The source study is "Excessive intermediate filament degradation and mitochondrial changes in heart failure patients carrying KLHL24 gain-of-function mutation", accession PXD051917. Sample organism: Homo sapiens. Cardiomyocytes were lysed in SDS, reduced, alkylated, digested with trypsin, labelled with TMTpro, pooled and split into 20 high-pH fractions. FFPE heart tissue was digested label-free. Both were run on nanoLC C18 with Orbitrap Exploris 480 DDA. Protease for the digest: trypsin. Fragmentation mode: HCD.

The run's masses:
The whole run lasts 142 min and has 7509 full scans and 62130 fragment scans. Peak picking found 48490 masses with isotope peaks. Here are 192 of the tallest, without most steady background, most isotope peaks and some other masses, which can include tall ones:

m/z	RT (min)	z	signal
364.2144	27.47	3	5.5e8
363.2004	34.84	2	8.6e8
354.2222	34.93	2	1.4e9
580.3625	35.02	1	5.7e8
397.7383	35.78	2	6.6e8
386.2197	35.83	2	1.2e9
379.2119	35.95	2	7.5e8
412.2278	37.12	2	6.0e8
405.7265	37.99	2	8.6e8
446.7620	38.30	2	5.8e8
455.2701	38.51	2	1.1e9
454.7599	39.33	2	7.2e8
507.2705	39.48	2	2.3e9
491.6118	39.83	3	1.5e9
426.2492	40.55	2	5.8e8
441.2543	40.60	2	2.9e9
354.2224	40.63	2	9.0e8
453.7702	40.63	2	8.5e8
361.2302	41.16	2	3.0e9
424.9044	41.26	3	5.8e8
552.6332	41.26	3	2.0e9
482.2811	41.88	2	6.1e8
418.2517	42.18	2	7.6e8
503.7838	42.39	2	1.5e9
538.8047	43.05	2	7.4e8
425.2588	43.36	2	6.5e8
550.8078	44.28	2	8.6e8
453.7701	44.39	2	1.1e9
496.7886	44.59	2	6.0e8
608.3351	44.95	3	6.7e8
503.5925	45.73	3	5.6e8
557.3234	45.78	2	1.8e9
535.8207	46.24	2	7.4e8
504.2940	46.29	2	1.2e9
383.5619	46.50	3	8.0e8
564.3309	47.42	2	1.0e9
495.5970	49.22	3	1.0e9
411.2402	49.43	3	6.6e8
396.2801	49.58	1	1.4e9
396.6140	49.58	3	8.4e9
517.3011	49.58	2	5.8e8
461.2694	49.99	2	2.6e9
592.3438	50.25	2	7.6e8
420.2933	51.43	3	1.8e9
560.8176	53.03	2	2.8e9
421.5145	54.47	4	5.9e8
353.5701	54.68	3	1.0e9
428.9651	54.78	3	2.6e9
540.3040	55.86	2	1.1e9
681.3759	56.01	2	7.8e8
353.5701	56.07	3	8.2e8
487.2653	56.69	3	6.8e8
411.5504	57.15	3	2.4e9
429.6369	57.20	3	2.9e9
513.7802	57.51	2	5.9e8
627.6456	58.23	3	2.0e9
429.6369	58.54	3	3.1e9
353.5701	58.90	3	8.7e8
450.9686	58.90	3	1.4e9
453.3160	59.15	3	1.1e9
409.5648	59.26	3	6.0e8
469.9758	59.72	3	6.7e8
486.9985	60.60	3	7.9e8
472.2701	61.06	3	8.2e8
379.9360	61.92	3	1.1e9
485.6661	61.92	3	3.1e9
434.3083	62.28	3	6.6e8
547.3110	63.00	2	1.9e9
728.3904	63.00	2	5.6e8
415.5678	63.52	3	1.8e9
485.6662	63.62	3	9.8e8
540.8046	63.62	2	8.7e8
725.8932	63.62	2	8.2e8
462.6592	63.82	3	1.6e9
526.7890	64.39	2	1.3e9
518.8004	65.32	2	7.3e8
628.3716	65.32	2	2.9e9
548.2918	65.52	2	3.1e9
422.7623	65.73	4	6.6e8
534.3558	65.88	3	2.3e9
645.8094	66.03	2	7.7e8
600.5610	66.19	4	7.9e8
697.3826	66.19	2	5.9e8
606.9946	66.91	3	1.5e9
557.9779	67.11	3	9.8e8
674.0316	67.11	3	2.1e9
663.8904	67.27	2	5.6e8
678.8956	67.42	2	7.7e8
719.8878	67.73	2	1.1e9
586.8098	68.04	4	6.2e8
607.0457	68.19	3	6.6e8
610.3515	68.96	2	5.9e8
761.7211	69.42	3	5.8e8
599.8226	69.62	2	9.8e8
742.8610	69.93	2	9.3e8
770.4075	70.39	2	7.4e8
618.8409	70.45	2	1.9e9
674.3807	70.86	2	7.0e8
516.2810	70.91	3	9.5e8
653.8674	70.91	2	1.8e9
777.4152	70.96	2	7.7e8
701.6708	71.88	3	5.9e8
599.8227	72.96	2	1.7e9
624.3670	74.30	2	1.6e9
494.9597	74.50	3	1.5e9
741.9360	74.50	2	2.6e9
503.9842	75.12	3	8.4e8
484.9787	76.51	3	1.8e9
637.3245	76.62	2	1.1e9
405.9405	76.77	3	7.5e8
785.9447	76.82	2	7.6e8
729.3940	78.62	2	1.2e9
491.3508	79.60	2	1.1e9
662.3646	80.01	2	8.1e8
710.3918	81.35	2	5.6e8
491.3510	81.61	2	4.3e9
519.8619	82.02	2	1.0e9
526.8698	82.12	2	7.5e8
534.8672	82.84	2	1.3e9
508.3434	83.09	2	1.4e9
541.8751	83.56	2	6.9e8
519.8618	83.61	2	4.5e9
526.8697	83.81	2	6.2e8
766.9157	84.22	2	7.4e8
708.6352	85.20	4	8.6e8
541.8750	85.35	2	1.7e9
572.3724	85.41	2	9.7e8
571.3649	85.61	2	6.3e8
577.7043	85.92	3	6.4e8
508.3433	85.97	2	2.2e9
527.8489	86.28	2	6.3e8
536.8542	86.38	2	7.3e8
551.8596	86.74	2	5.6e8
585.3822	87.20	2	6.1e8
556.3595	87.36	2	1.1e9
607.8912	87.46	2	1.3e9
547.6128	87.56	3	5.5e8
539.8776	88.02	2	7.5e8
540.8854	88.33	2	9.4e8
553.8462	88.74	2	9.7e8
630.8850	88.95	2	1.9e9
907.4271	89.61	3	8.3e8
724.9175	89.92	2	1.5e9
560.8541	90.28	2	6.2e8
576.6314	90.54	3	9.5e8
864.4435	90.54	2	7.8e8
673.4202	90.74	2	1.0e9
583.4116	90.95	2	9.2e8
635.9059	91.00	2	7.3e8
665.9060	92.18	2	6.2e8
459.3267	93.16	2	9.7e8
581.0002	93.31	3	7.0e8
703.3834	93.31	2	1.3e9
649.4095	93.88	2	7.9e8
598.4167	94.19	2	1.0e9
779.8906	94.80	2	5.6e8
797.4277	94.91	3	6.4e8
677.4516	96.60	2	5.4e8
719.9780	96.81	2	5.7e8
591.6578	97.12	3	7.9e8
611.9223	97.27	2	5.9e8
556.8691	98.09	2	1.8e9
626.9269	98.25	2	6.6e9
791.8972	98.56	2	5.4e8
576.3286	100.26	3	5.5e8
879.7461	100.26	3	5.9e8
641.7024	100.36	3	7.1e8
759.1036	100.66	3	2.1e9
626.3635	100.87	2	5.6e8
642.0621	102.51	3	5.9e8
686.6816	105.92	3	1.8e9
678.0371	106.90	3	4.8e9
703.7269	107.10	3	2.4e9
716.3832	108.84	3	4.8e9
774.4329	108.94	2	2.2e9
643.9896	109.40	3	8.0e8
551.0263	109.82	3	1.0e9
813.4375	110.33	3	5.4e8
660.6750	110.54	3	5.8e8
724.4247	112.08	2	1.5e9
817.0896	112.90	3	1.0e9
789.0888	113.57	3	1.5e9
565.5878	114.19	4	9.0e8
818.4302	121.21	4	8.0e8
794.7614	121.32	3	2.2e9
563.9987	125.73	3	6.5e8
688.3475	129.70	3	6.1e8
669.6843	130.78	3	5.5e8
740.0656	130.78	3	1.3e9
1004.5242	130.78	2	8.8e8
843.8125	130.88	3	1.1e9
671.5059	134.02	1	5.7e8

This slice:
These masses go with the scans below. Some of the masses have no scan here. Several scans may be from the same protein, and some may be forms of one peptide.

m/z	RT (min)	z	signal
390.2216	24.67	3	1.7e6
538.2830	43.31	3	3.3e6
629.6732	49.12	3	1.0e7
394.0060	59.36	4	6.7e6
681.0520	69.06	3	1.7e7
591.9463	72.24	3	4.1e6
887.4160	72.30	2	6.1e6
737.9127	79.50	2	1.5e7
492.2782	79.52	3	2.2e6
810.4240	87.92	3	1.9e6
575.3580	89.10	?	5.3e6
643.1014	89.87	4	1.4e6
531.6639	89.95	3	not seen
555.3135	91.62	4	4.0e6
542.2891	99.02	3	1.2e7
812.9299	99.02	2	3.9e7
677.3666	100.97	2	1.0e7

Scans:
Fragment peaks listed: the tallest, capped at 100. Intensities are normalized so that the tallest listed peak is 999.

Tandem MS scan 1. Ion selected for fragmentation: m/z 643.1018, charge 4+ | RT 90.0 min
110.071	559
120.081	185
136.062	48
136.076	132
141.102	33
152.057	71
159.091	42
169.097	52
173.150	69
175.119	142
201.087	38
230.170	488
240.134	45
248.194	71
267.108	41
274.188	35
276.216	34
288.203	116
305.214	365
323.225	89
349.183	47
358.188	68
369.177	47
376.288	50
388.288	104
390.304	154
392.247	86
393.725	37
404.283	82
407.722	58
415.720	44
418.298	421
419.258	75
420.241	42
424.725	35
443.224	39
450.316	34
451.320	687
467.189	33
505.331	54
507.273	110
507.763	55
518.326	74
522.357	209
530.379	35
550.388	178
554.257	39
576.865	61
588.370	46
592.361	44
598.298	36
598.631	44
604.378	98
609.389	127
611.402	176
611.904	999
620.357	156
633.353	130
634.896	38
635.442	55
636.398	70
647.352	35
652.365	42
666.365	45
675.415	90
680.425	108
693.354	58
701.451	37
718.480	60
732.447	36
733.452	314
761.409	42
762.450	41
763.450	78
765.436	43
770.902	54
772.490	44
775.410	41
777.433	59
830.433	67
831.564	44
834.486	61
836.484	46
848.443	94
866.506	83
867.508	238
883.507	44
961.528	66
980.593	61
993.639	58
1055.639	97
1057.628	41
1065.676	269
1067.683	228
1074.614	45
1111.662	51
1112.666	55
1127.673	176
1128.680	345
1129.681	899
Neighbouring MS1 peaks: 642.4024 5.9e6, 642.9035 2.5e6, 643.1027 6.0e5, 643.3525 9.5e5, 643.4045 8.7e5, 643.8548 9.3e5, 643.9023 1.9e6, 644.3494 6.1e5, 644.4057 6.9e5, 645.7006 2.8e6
First choice: [TMTpro]-NVDQSLIHEAEHDNLVK[TMTpro] 99%
Ion assignments:
- 451.320: y1+
- 550.388: y2+
- 419.258: b1+
- 518.326: b2+
- 633.353: b3+
- 761.409: b4+
- 848.443: b5+
- 961.528: b6+
- 1074.614: b7+
- 770.902: b11++
- 598.298: b13+++
- 830.433: b5-H2O+
- 110.071: immonium H
- 305.214: intact tag
- 598.631: b13+++ isotope

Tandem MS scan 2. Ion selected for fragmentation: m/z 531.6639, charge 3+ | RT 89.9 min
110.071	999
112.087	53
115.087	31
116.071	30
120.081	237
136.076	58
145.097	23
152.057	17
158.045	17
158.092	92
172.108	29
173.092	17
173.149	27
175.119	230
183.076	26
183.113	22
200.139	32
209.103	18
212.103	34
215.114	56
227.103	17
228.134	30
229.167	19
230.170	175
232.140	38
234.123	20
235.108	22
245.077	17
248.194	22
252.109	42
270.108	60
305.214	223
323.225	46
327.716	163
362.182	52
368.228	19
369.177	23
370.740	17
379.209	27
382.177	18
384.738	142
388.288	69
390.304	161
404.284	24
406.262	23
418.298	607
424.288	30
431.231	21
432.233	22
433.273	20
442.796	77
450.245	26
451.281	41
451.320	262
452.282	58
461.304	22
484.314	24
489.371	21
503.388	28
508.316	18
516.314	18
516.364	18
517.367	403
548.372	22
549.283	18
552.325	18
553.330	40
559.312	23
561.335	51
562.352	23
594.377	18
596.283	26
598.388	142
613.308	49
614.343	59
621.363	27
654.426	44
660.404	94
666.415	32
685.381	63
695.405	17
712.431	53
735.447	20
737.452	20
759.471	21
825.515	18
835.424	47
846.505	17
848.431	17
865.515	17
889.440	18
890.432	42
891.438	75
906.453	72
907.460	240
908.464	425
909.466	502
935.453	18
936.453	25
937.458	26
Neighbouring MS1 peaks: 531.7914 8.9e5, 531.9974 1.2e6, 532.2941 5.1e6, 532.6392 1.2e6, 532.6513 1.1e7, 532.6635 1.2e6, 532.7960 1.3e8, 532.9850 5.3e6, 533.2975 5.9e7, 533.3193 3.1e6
First choice: [TMTpro]-LVHNLNFK[TMTpro] 99%
Ion assignments:
- 451.320: y1+
- 598.388: y2+
- 712.431: y3+
- 825.515: y4+
- 418.298: b1+
- 517.367: b2+
- 654.426: b3+
- 327.716: b3++
- 384.738: b4++
- 695.405: y3-NH3+
- 390.304: a1+
- 489.371: a2+
- 200.139: internal NL-CO
- 228.134: internal NL
- 252.109: internal HN
- 110.071: immonium H
- 120.081: immonium F
- 305.214: intact tag

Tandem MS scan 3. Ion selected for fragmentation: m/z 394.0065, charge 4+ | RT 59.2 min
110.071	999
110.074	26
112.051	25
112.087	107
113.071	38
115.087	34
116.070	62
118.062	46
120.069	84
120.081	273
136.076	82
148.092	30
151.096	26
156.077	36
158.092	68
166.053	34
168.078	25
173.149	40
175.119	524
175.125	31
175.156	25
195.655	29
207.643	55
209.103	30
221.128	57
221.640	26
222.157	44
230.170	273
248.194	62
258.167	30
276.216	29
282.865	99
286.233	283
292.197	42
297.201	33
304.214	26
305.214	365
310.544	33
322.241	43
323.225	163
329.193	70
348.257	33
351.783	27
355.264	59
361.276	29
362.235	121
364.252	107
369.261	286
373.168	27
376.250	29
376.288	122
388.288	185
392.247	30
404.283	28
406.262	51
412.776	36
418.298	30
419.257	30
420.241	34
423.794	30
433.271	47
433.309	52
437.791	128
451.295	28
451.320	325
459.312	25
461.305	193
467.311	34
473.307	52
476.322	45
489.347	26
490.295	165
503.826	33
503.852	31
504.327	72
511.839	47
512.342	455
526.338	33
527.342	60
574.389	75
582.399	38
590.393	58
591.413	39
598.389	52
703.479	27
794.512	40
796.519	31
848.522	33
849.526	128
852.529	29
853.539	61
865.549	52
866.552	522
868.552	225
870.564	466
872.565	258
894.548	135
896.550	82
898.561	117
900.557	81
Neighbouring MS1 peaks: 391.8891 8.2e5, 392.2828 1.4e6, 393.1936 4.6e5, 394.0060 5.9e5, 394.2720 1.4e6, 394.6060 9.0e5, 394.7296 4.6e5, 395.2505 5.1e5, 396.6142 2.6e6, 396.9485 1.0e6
First choice: no reliable match

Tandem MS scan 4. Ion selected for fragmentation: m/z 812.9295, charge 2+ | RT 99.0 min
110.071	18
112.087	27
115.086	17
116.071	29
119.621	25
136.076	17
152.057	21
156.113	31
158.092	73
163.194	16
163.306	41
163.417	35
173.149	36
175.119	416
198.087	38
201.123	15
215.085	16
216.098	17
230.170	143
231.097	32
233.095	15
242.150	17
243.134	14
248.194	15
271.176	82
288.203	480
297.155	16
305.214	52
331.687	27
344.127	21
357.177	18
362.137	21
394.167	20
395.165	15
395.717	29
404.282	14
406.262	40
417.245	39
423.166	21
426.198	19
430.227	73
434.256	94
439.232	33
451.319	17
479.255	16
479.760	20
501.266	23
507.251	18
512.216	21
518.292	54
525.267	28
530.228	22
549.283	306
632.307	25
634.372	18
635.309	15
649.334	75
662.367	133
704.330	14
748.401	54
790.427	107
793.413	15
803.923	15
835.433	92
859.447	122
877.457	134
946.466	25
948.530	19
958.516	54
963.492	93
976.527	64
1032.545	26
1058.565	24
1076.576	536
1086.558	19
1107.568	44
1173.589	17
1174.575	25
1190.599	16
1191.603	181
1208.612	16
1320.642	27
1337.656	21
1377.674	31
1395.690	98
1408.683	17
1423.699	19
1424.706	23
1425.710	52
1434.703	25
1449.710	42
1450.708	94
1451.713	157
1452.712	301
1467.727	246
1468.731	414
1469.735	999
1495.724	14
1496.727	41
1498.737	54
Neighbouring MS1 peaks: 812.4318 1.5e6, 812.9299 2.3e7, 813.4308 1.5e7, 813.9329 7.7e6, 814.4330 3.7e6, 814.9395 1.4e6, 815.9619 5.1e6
First choice: [TMTpro]-EDIQSVMTEIR 99%
Ion assignments:
- 175.119: y1+
- 288.203: y2+
- 417.245: y3+
- 518.292: y4+
- 649.334: y5+
- 748.401: y6+
- 835.433: y7+
- 963.492: y8+
- 1076.576: y9+
- 1191.603: y10+
- 434.256: b1+
- 549.283: b2+
- 662.367: b3+
- 790.427: b4+
- 877.457: b5+
- 976.527: b6+
- 1107.568: b7+
- 1208.612: b8+
- 1337.656: b9+
- 158.092: y1-NH3+
- 271.176: y2-NH3+
- 501.266: y4-NH3+
- 632.307: y5-NH3+
- 946.466: y8-NH3+
- 1058.565: y9-H2O+
- 1173.589: y10-H2O+
- 1174.575: y10-NH3+
- 859.447: b5-H2O+
- 958.516: b6-H2O+
- 1190.599: b8-H2O+
- 406.262: a1+
- 634.372: a3+
- 948.530: a6+
- 803.923: parent-H2O++
- 198.087: internal QS-H2O
- 215.085: internal MT-H2O
- 216.098: internal QS
- 231.097: internal TE
- 233.095: internal MT
- 242.150: internal IQ
- 243.134: internal EI
- 344.127: internal MTE-H2O
- 357.177: internal DIQ
- 362.137: internal MTE
- 112.087: immonium R-NH3
- 305.214: intact tag

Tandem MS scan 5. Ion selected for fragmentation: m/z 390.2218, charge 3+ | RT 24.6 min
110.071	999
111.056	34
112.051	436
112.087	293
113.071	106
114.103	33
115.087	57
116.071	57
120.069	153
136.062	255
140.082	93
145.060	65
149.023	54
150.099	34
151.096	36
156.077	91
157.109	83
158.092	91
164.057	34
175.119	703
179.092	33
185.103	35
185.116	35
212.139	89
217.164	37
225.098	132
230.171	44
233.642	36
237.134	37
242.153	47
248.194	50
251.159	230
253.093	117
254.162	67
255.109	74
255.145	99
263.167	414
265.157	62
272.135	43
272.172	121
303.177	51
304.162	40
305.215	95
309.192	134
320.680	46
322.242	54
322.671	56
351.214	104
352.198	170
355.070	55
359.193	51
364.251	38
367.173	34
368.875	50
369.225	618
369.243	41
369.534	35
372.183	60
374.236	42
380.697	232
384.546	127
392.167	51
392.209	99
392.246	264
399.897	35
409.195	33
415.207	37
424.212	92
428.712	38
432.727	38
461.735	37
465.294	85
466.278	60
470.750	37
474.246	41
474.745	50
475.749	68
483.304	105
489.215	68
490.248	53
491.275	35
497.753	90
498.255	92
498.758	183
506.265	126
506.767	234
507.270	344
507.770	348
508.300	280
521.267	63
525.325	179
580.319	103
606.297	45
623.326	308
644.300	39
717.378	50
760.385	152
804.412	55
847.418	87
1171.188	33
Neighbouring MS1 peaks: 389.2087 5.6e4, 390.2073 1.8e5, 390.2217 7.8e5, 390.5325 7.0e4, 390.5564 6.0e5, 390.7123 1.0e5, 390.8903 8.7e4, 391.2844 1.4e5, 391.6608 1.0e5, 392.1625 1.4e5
First choice: [TMTpro]-SHDRPPR 99%
Ion assignments:
- 175.119: y1+
- 272.172: y2+
- 369.225: y3+
- 185.116: y3++
- 525.325: y4+
- 263.167: y4++
- 320.680: y5++
- 392.246: b1+
- 265.157: b2++
- 322.671: b3++
- 157.109: y1-H2O+
- 158.092: y1-NH3+
- 254.162: y2-H2O+
- 255.145: y2-NH3+
- 351.214: y3-H2O+
- 352.198: y3-NH3+
- 508.300: y4-NH3+
- 623.326: y5-NH3+
- 760.385: y6-NH3+
- 380.697: y6-NH3++
- 392.209: b4-NH3++
- 364.251: a1+
- 384.546: parent-NH3+++
- 225.098: internal HD-CO
- 253.093: internal HD
- 272.135: internal DR
- 409.195: internal HDR
- 110.071: immonium H
- 112.087: immonium R-NH3
- 305.215: intact tag

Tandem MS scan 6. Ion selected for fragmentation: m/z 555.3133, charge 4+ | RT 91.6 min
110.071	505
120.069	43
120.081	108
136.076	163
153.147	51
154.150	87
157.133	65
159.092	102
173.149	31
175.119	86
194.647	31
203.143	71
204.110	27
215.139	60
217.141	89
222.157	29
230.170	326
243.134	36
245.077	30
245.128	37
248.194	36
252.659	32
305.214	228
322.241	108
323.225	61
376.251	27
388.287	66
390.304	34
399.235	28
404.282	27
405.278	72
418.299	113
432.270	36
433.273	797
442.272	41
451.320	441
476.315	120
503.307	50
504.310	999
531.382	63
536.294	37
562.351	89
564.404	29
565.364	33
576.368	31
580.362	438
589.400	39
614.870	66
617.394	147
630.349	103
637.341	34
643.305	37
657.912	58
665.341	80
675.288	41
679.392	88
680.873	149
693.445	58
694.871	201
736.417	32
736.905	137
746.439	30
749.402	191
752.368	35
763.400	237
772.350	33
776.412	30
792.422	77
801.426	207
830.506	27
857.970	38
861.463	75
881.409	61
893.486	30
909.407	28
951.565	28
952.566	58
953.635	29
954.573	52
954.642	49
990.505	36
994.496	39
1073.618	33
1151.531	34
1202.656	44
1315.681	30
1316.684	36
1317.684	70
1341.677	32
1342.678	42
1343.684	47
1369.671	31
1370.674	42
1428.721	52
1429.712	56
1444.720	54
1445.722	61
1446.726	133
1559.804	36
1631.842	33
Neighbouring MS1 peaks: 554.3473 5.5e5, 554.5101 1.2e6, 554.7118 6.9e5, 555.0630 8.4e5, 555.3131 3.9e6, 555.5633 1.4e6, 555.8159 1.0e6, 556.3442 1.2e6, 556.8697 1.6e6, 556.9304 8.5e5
First choice: [TMTpro]-QAIEDELREHIEK[TMTpro] 99%
Ion assignments:
- 451.320: y1+
- 580.362: y2+
- 693.445: y3+
- 830.506: y4+
- 614.870: y7++
- 679.392: y8++
- 736.905: y9++
- 801.426: y10++
- 857.970: y11++
- 893.486: y12++
- 433.273: b1+
- 504.310: b2+
- 617.394: b3+
- 746.439: b4+
- 861.463: b5+
- 990.505: b6+
- 630.349: b8++
- 694.871: b9++
- 763.400: b10++
- 562.351: y2-H2O+
- 792.422: y10-H2O++
- 405.278: a1+
- 476.315: a2+
- 589.400: a3+
- 215.139: internal IE-CO
- 243.134: internal IE
- 245.077: internal ED
- 399.235: internal ELR
- 536.294: internal LREH
- 110.071: immonium H
- 305.214: intact tag

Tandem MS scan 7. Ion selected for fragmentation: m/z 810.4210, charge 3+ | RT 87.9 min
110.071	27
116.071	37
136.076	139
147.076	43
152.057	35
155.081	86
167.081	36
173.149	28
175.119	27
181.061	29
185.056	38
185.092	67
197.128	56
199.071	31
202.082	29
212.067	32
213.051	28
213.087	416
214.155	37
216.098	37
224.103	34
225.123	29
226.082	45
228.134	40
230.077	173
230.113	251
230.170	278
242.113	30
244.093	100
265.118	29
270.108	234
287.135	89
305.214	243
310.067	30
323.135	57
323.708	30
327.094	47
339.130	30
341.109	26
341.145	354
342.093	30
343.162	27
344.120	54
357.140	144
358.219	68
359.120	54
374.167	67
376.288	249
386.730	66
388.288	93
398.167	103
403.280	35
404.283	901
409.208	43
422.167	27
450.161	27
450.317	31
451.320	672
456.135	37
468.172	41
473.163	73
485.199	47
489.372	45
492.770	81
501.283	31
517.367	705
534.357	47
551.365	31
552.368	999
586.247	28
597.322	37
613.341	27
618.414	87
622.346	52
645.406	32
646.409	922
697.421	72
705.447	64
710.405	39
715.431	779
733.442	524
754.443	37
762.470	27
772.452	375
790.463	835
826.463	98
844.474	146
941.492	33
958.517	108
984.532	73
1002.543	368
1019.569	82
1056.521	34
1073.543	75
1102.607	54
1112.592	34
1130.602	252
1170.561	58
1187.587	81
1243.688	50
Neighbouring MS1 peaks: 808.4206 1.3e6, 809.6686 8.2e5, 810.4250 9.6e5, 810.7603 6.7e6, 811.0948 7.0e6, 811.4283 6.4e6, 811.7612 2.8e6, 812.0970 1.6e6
First choice: no confident match

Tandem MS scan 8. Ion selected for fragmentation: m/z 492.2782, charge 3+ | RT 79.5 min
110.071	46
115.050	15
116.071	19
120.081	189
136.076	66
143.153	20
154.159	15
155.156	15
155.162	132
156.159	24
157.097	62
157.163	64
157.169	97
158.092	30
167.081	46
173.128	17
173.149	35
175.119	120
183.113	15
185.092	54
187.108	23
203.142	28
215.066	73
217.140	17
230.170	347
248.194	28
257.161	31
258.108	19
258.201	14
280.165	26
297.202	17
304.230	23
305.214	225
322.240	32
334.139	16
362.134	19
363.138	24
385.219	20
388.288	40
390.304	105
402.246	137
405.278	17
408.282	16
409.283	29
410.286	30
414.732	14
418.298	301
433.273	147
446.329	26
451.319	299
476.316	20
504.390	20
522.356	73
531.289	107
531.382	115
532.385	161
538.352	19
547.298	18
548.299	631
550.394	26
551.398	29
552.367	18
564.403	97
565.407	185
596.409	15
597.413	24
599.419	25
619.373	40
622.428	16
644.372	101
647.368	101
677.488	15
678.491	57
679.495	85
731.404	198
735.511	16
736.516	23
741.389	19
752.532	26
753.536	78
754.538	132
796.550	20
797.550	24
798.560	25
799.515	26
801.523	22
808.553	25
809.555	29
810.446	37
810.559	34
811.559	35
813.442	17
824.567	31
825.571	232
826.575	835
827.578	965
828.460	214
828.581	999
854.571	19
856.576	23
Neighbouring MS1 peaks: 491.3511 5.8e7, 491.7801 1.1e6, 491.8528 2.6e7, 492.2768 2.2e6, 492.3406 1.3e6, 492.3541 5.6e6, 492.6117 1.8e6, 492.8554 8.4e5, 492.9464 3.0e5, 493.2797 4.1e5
First choice: [TMTpro]-QDVPSLEGAVR 99%
Ion assignments:
- 175.119: y1+
- 402.246: y4+
- 531.289: y5+
- 644.372: y6+
- 731.404: y7+
- 828.460: y8+
- 414.732: y8++
- 433.273: b1+
- 548.299: b2+
- 647.368: b3+
- 158.092: y1-NH3+
- 257.161: y2-NH3+
- 385.219: y4-NH3+
- 810.446: y8-H2O+
- 813.442: b5-H2O+
- 405.278: a1+
- 619.373: a3+
- 258.108: internal EGA
- 305.214: intact tag

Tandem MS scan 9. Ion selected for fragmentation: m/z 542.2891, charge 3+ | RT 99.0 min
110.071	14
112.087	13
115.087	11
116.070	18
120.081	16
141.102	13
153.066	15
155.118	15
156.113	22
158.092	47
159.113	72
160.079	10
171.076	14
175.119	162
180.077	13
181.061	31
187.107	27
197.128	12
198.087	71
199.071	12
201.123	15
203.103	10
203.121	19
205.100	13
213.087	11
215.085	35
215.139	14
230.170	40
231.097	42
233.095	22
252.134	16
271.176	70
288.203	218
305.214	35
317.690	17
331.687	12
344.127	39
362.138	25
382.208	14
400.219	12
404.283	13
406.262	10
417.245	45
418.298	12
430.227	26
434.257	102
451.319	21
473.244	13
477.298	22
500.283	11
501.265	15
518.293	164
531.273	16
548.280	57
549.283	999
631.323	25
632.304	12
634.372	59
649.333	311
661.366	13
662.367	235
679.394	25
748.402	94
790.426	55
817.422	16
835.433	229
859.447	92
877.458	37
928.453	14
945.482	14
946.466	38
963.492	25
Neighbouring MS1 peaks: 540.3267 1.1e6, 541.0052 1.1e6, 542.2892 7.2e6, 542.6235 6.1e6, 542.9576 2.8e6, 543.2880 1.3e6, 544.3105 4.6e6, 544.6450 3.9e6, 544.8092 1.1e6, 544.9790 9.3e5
Same neutral mass as scan 4, at another charge and at about the same time. The peaks in common include that scan's y1+, y2+, y3+, y4+, y5+, y6+, y7+ and y8+.
First choice: [TMTpro]-EDIQSVMTEIR 99%
Ion assignments:
- 175.119: y1+
- 288.203: y2+
- 417.245: y3+
- 518.293: y4+
- 649.333: y5+
- 748.402: y6+
- 835.433: y7+
- 963.492: y8+
- 434.257: b1+
- 549.283: b2+
- 662.367: b3+
- 790.426: b4+
- 877.458: b5+
- 158.092: y1-NH3+
- 271.176: y2-NH3+
- 400.219: y3-NH3+
- 500.283: y4-H2O+
- 501.265: y4-NH3+
- 631.323: y5-H2O+
- 632.304: y5-NH3+
- 817.422: y7-H2O+
- 945.482: y8-H2O+
- 946.466: y8-NH3+
- 473.244: y8-H2O++
- 531.273: b2-H2O+
- 859.447: b5-H2O+
- 406.262: a1+
- 634.372: a3+
- 159.113: internal SV-CO
- 187.107: internal SV
- 203.103: internal TE-CO
- 205.100: internal MT-CO
- 213.087: internal TE-H2O
- 215.085: internal MT-H2O
- 231.097: internal TE
- 233.095: internal MT
- 344.127: internal MTE-H2O
- 362.138: internal MTE
- 112.087: immonium R-NH3
- 305.214: intact tag

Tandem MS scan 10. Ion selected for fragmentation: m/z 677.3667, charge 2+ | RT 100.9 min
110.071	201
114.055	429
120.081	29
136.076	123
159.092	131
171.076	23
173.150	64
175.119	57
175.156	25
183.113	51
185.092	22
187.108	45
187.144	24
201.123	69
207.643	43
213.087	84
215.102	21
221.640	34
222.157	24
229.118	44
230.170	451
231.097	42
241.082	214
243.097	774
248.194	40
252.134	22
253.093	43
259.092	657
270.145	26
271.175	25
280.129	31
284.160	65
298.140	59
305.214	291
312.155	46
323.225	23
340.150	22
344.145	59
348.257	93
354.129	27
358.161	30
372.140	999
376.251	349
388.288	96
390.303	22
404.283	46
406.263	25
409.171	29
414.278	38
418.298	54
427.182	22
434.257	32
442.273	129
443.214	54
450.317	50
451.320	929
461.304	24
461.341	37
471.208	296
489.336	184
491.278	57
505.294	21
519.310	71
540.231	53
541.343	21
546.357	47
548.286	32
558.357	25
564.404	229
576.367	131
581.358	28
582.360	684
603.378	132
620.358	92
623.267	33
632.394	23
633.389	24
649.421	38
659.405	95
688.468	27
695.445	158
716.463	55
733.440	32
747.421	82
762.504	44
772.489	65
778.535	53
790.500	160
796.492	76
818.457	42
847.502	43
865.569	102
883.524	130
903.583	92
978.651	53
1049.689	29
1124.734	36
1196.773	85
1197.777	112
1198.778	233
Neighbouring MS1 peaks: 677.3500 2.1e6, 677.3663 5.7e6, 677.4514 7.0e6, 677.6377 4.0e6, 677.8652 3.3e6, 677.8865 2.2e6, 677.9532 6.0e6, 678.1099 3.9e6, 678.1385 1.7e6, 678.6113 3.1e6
First choice: [Acetyl]-AEEVSTLMK[TMTpro] 99%
Ion assignments:
- 451.320: y1+
- 582.360: y2+
- 695.445: y3+
- 796.492: y4+
- 883.524: y5+
- 114.055: b1+
- 243.097: b2+
- 372.140: b3+
- 471.208: b4+
- 354.129: b3-H2O+
- 540.231: b5-H2O+
- 215.102: a2+
- 344.145: a3+
- 443.214: a4+
- 187.108: internal VS
- 201.123: internal EV-CO
- 229.118: internal EV
- 231.097: internal EE-CO
- 241.082: internal EE-H2O
- 259.092: internal EE
- 340.150: internal EEV-H2O
- 358.161: internal EEV
- 305.214: intact tag

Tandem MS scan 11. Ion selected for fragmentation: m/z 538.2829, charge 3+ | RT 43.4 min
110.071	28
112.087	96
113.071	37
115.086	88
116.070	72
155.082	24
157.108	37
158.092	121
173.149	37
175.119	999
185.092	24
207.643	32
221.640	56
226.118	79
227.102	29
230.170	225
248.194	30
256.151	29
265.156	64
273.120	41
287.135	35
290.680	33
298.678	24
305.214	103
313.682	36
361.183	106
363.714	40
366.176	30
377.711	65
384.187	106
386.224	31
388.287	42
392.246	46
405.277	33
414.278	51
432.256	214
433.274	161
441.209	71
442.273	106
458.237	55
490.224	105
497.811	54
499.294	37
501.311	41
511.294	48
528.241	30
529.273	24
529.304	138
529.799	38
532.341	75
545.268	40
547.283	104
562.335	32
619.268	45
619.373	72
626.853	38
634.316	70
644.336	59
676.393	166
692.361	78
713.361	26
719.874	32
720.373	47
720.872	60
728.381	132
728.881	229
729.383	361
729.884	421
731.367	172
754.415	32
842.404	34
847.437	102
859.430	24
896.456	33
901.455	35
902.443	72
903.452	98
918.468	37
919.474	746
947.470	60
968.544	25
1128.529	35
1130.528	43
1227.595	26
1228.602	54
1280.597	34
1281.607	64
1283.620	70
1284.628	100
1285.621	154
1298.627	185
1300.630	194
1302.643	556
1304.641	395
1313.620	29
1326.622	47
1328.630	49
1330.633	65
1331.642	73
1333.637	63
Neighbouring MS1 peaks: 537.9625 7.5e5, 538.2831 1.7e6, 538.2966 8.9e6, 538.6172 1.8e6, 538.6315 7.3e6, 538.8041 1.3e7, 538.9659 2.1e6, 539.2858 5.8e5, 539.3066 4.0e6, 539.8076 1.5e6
First choice: [TMTpro]-HSPQQPSN[Deamidated]GSLR 99%
Ion assignments:
- 175.119: y1+
- 432.256: y4+
- 547.283: y5+
- 634.316: y6+
- 731.367: y7+
- 859.430: y8+
- 442.273: b1+
- 221.640: b1++
- 529.304: b2+
- 265.156: b2++
- 313.682: b3++
- 754.415: b4+
- 377.711: b4++
- 157.108: y1-H2O+
- 158.092: y1-NH3+
- 529.273: y5-H2O+
- 713.361: y7-H2O+
- 842.404: y8-NH3+
- 511.294: b2-H2O+
- 256.151: b2-H2O++
- 414.278: a1+
- 501.311: a2+
- 441.209: internal SPQQ
- 110.071: immonium H
- 112.087: immonium R-NH3
- 305.214: intact tag

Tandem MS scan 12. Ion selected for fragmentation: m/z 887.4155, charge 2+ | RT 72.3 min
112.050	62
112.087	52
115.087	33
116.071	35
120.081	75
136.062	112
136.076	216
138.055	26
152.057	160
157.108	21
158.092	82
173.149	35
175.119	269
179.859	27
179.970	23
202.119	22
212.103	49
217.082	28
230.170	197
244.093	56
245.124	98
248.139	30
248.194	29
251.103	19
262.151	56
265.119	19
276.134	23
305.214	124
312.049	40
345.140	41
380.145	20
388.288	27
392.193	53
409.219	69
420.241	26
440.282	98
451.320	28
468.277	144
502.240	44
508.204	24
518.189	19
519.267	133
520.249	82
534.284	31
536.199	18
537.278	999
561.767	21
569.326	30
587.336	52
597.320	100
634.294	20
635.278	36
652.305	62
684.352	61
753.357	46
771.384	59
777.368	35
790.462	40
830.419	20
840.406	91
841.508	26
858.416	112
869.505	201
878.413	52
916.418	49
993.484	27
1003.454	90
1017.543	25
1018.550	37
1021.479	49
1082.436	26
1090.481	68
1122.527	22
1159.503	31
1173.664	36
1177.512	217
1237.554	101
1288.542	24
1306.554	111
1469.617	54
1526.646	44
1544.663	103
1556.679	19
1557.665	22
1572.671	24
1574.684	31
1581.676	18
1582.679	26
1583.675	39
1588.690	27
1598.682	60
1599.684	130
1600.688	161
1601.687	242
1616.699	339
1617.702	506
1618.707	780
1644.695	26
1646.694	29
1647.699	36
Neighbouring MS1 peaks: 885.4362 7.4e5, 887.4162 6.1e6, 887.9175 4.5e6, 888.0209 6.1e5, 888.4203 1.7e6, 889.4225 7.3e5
First choice: [TMTpro]-YESSSYTDQFSR 99%
Ion assignments:
- 175.119: y1+
- 262.151: y2+
- 409.219: y3+
- 537.278: y4+
- 652.305: y5+
- 753.357: y6+
- 916.418: y7+
- 1003.454: y8+
- 1090.481: y9+
- 1177.512: y10+
- 1306.554: y11+
- 468.277: b1+
- 597.320: b2+
- 684.352: b3+
- 771.384: b4+
- 858.416: b5+
- 1021.479: b6+
- 1122.527: b7+
- 1237.554: b8+
- 157.108: y1-H2O+
- 158.092: y1-NH3+
- 245.124: y2-NH3+
- 392.193: y3-NH3+
- 519.267: y4-H2O+
- 520.249: y4-NH3+
- 634.294: y5-H2O+
- 635.278: y5-NH3+
- 1159.503: y10-H2O+
- 1288.542: y11-H2O+
- 840.406: b5-H2O+
- 1582.679: b11-NH3+
- 440.282: a1+
- 569.326: a2+
- 830.419: a5+
- 993.484: a6+
- 878.413: parent-H2O++
- 217.082: internal ES
- 244.093: internal DQ
- 248.139: internal QF-CO
- 251.103: internal SY
- 265.119: internal YT
- 276.134: internal QF
- 345.140: internal TDQ
- 380.145: internal YTD
- 508.204: internal YTDQ
- 112.087: immonium R-NH3
- 120.081: immonium F
- 136.076: immonium Y
- 305.214: intact tag
- 1583.675: b11-NH3+ isotope

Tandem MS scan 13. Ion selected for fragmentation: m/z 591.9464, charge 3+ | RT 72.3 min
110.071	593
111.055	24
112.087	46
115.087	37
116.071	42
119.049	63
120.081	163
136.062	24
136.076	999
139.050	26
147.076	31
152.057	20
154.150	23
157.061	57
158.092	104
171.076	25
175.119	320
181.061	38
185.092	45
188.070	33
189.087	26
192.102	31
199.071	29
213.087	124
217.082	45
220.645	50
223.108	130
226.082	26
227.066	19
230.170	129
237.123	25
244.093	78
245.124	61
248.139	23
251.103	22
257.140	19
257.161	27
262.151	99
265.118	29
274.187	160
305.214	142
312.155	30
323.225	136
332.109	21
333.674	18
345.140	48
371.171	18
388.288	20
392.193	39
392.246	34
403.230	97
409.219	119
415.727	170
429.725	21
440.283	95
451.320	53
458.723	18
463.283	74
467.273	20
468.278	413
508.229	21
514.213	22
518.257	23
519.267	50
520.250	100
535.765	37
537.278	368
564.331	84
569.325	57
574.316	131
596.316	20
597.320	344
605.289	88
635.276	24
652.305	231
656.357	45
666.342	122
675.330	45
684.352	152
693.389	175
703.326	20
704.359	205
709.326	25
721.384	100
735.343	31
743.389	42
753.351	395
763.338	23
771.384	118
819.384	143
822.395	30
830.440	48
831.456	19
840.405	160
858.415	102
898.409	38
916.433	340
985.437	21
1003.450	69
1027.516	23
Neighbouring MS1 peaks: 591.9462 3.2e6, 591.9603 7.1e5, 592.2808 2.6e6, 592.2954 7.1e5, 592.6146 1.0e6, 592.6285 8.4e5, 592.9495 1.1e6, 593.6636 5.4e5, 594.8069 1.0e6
Same neutral mass as scan 12, at another charge and at about the same time. Shared peaks include scan 12's b5+, y1+, y2+, y3+, y4+, y5+, y6+ and y8+.
First choice: [TMTpro]-YESSSYTDQFSR 99%
Ion assignments:
- 175.119: y1+
- 262.151: y2+
- 409.219: y3+
- 537.278: y4+
- 652.305: y5+
- 753.351: y6+
- 1003.450: y8+
- 468.278: b1+
- 597.320: b2+
- 684.352: b3+
- 771.384: b4+
- 858.415: b5+
- 158.092: y1-NH3+
- 245.124: y2-NH3+
- 392.193: y3-NH3+
- 519.267: y4-H2O+
- 520.250: y4-NH3+
- 635.276: y5-NH3+
- 735.343: y6-H2O+
- 898.409: y7-H2O+
- 985.437: y8-H2O+
- 666.342: b3-H2O+
- 840.405: b5-H2O+
- 440.283: a1+
- 569.325: a2+
- 656.357: a3+
- 743.389: a4+
- 189.087: internal ES-CO
- 199.071: internal ES-H2O
- 217.082: internal ES
- 223.108: internal SY-CO
- 237.123: internal YT-CO
- 244.093: internal DQ
- 251.103: internal SY
- 265.118: internal YT
- 345.140: internal TDQ
- 112.087: immonium R-NH3
- 120.081: immonium F
- 136.076: immonium Y
- 305.214: intact tag

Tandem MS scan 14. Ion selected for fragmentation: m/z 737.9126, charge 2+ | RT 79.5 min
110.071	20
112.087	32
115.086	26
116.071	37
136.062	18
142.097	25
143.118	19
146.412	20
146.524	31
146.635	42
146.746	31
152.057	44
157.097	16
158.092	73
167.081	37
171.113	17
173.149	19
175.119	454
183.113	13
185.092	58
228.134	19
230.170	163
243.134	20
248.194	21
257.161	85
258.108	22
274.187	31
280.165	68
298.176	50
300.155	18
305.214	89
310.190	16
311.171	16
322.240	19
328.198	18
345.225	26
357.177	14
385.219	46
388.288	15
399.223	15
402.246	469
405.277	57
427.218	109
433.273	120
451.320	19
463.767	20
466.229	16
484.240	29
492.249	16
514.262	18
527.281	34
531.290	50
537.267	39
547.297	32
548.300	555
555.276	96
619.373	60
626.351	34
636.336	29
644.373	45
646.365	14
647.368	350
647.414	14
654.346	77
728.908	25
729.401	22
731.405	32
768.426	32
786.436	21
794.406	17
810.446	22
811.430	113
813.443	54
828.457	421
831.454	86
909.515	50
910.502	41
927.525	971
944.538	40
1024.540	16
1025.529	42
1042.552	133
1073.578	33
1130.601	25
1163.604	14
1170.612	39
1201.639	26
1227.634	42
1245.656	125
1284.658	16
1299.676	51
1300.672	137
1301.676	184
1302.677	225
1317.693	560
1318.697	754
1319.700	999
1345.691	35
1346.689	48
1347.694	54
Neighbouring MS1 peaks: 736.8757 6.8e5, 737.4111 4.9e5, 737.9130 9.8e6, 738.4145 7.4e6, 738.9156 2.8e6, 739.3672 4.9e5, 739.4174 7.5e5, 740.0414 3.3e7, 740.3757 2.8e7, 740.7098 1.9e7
Same neutral mass as scan 8, in a different charge state and at about the same time. The peaks in common include scan 8's b2+, b3+, y1+, y4+, y5+, y6+, y7+ and y8+.
First choice: [TMTpro]-QDVPSLEGAVR 99%
Ion assignments:
- 175.119: y1+
- 274.187: y2+
- 345.225: y3+
- 402.246: y4+
- 531.290: y5+
- 644.373: y6+
- 731.405: y7+
- 828.457: y8+
- 927.525: y9+
- 1042.552: y10+
- 433.273: b1+
- 548.300: b2+
- 647.368: b3+
- 831.454: b5+
- 944.538: b6+
- 1073.578: b7+
- 1130.601: b8+
- 1201.639: b9+
- 158.092: y1-NH3+
- 257.161: y2-NH3+
- 328.198: y3-NH3+
- 385.219: y4-NH3+
- 514.262: y5-NH3+
- 810.446: y8-H2O+
- 811.430: y8-NH3+
- 909.515: y9-H2O+
- 910.502: y9-NH3+
- 1024.540: y10-H2O+
- 1025.529: y10-NH3+
- 813.443: b5-H2O+
- 405.277: a1+
- 619.373: a3+
- 728.908: parent-H2O++
- 729.401: parent-NH3++
- 143.118: internal AV-CO
- 157.097: internal PS-CO
- 167.081: internal PS-H2O
- 171.113: internal AV
- 185.092: internal PS
- 228.134: internal GAV
- 243.134: internal LE
- 258.108: internal EGA
- 280.165: internal PSL-H2O
- 298.176: internal PSL
- 300.155: internal LEG
- 357.177: internal EGAV
- 427.218: internal PSLE
- 484.240: internal PSLEG
- 555.276: internal PSLEGA
- 112.087: immonium R-NH3
- 305.214: intact tag

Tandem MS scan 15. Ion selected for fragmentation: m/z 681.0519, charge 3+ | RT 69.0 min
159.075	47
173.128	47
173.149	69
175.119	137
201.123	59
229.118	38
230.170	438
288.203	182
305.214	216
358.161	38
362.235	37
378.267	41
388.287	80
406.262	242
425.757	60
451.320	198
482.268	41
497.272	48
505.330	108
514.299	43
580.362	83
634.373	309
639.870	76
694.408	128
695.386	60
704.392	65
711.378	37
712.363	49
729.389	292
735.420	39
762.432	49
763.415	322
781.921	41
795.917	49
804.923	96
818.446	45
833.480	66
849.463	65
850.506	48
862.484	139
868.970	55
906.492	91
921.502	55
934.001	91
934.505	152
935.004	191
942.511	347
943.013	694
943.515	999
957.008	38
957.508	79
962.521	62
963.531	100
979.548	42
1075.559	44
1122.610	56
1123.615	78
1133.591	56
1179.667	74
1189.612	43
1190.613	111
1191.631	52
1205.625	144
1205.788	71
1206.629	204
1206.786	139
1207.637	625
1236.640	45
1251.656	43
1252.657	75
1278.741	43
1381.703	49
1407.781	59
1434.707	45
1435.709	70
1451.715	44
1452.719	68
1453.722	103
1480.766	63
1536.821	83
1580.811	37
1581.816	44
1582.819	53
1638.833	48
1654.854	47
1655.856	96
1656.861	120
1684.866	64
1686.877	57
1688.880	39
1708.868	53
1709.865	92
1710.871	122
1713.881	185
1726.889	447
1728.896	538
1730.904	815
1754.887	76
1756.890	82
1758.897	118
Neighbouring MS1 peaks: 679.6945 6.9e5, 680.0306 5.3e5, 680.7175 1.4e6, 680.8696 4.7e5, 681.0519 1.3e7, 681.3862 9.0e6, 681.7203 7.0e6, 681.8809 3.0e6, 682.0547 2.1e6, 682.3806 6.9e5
First choice: [TMTpro]-TVEEVTVERNEK[TMTpro] 99%
Ion assignments:
- 451.320: y1+
- 580.362: y2+
- 694.408: y3+
- 850.506: y4+
- 425.757: y4++
- 979.548: y5+
- 1179.667: y7+
- 1278.741: y8+
- 639.870: y8++
- 1407.781: y9+
- 704.392: y9++
- 1536.821: y10+
- 818.446: y11++
- 406.262: b1+
- 505.330: b2+
- 634.373: b3+
- 763.415: b4+
- 862.484: b5+
- 963.531: b6+
- 1191.631: b8+
- 795.917: b11++
- 833.480: y4-NH3+
- 962.521: y5-NH3+
- 695.386: y9-H2O++
- 378.267: a1+
- 735.420: a4+
- 305.214: intact tag

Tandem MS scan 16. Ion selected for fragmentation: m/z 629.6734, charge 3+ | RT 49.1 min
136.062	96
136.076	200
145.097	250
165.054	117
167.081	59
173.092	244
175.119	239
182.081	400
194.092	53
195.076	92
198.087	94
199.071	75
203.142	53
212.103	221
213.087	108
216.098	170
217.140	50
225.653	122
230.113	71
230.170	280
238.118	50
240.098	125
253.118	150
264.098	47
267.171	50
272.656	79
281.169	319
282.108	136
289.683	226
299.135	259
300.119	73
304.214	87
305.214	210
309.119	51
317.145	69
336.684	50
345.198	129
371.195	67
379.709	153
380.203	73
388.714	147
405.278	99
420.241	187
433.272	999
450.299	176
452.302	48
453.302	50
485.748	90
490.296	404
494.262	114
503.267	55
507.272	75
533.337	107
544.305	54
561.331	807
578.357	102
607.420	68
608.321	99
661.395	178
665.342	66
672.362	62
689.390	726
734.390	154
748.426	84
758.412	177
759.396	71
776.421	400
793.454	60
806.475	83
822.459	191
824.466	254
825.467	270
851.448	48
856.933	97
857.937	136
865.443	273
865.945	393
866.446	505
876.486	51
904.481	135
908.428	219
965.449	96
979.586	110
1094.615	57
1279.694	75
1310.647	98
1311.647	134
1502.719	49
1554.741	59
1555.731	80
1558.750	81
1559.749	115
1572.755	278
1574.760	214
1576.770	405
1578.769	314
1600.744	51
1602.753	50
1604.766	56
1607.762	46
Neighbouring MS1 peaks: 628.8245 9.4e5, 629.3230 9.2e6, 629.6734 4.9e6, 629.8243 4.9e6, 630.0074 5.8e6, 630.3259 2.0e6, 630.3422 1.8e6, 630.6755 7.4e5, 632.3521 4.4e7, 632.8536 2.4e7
First choice: [TMTpro]-DSTGQDGVSEK[TMTpro]R 90%
Ion assignments:
- 175.119: y1+
- 607.420: y2+
- 304.214: y2++
- 979.586: y6+
- 490.296: y6++
- 1094.615: y7+
- 1279.694: y9+
- 734.390: y11++
- 420.241: b1+
- 507.272: b2+
- 608.321: b3+
- 665.342: b4+
- 908.428: b6+
- 965.449: b7+
- 806.475: y4-NH3+
- 305.214: intact tag

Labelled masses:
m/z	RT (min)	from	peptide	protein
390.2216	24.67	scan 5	[TMTpro]-SHDRPPR	TJP1
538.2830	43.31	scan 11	[TMTpro]-HSPQQPSN[Deamidated]GSLR	TJP1
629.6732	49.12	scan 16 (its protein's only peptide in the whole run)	[TMTpro]-DSTGQDGVSEK[TMTpro]R	CHN1 (rests on one peptide)
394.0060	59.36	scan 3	unknown	-
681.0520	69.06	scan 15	[TMTpro]-TVEEVTVERNEK[TMTpro]	TJP1
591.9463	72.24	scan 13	[TMTpro]-YESSSYTDQFSR	TJP1
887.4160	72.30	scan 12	[TMTpro]-YESSSYTDQFSR	TJP1
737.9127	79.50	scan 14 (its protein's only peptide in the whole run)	[TMTpro]-QDVPSLEGAVR	POFUT2 (rests on one peptide)
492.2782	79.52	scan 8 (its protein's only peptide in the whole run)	[TMTpro]-QDVPSLEGAVR	POFUT2 (rests on one peptide)
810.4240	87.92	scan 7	unknown	-
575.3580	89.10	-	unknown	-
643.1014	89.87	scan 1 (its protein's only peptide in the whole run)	[TMTpro]-NVDQSLIHEAEHDNLVK[TMTpro]	DDX60 (rests on one peptide)
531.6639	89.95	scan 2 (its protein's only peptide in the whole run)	[TMTpro]-LVHNLNFK[TMTpro]	SGSH (rests on one peptide)
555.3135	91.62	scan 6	[TMTpro]-QAIEDELREHIEK[TMTpro]	RNF20
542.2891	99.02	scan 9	[TMTpro]-EDIQSVMTEIR	COPB1
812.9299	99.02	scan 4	[TMTpro]-EDIQSVMTEIR	COPB1
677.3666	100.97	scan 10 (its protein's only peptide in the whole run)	[Acetyl]-AEEVSTLMK[TMTpro]	NT5C3B (rests on one peptide)

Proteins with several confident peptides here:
- Scans 5, 11, 12, 13 and 15: 4 peptides of Tight junction protein 1 (TJP1, Q07157). These scans cover residues 303-309, 328-339, 366-377 and 1061-1072 of its 1748 residues.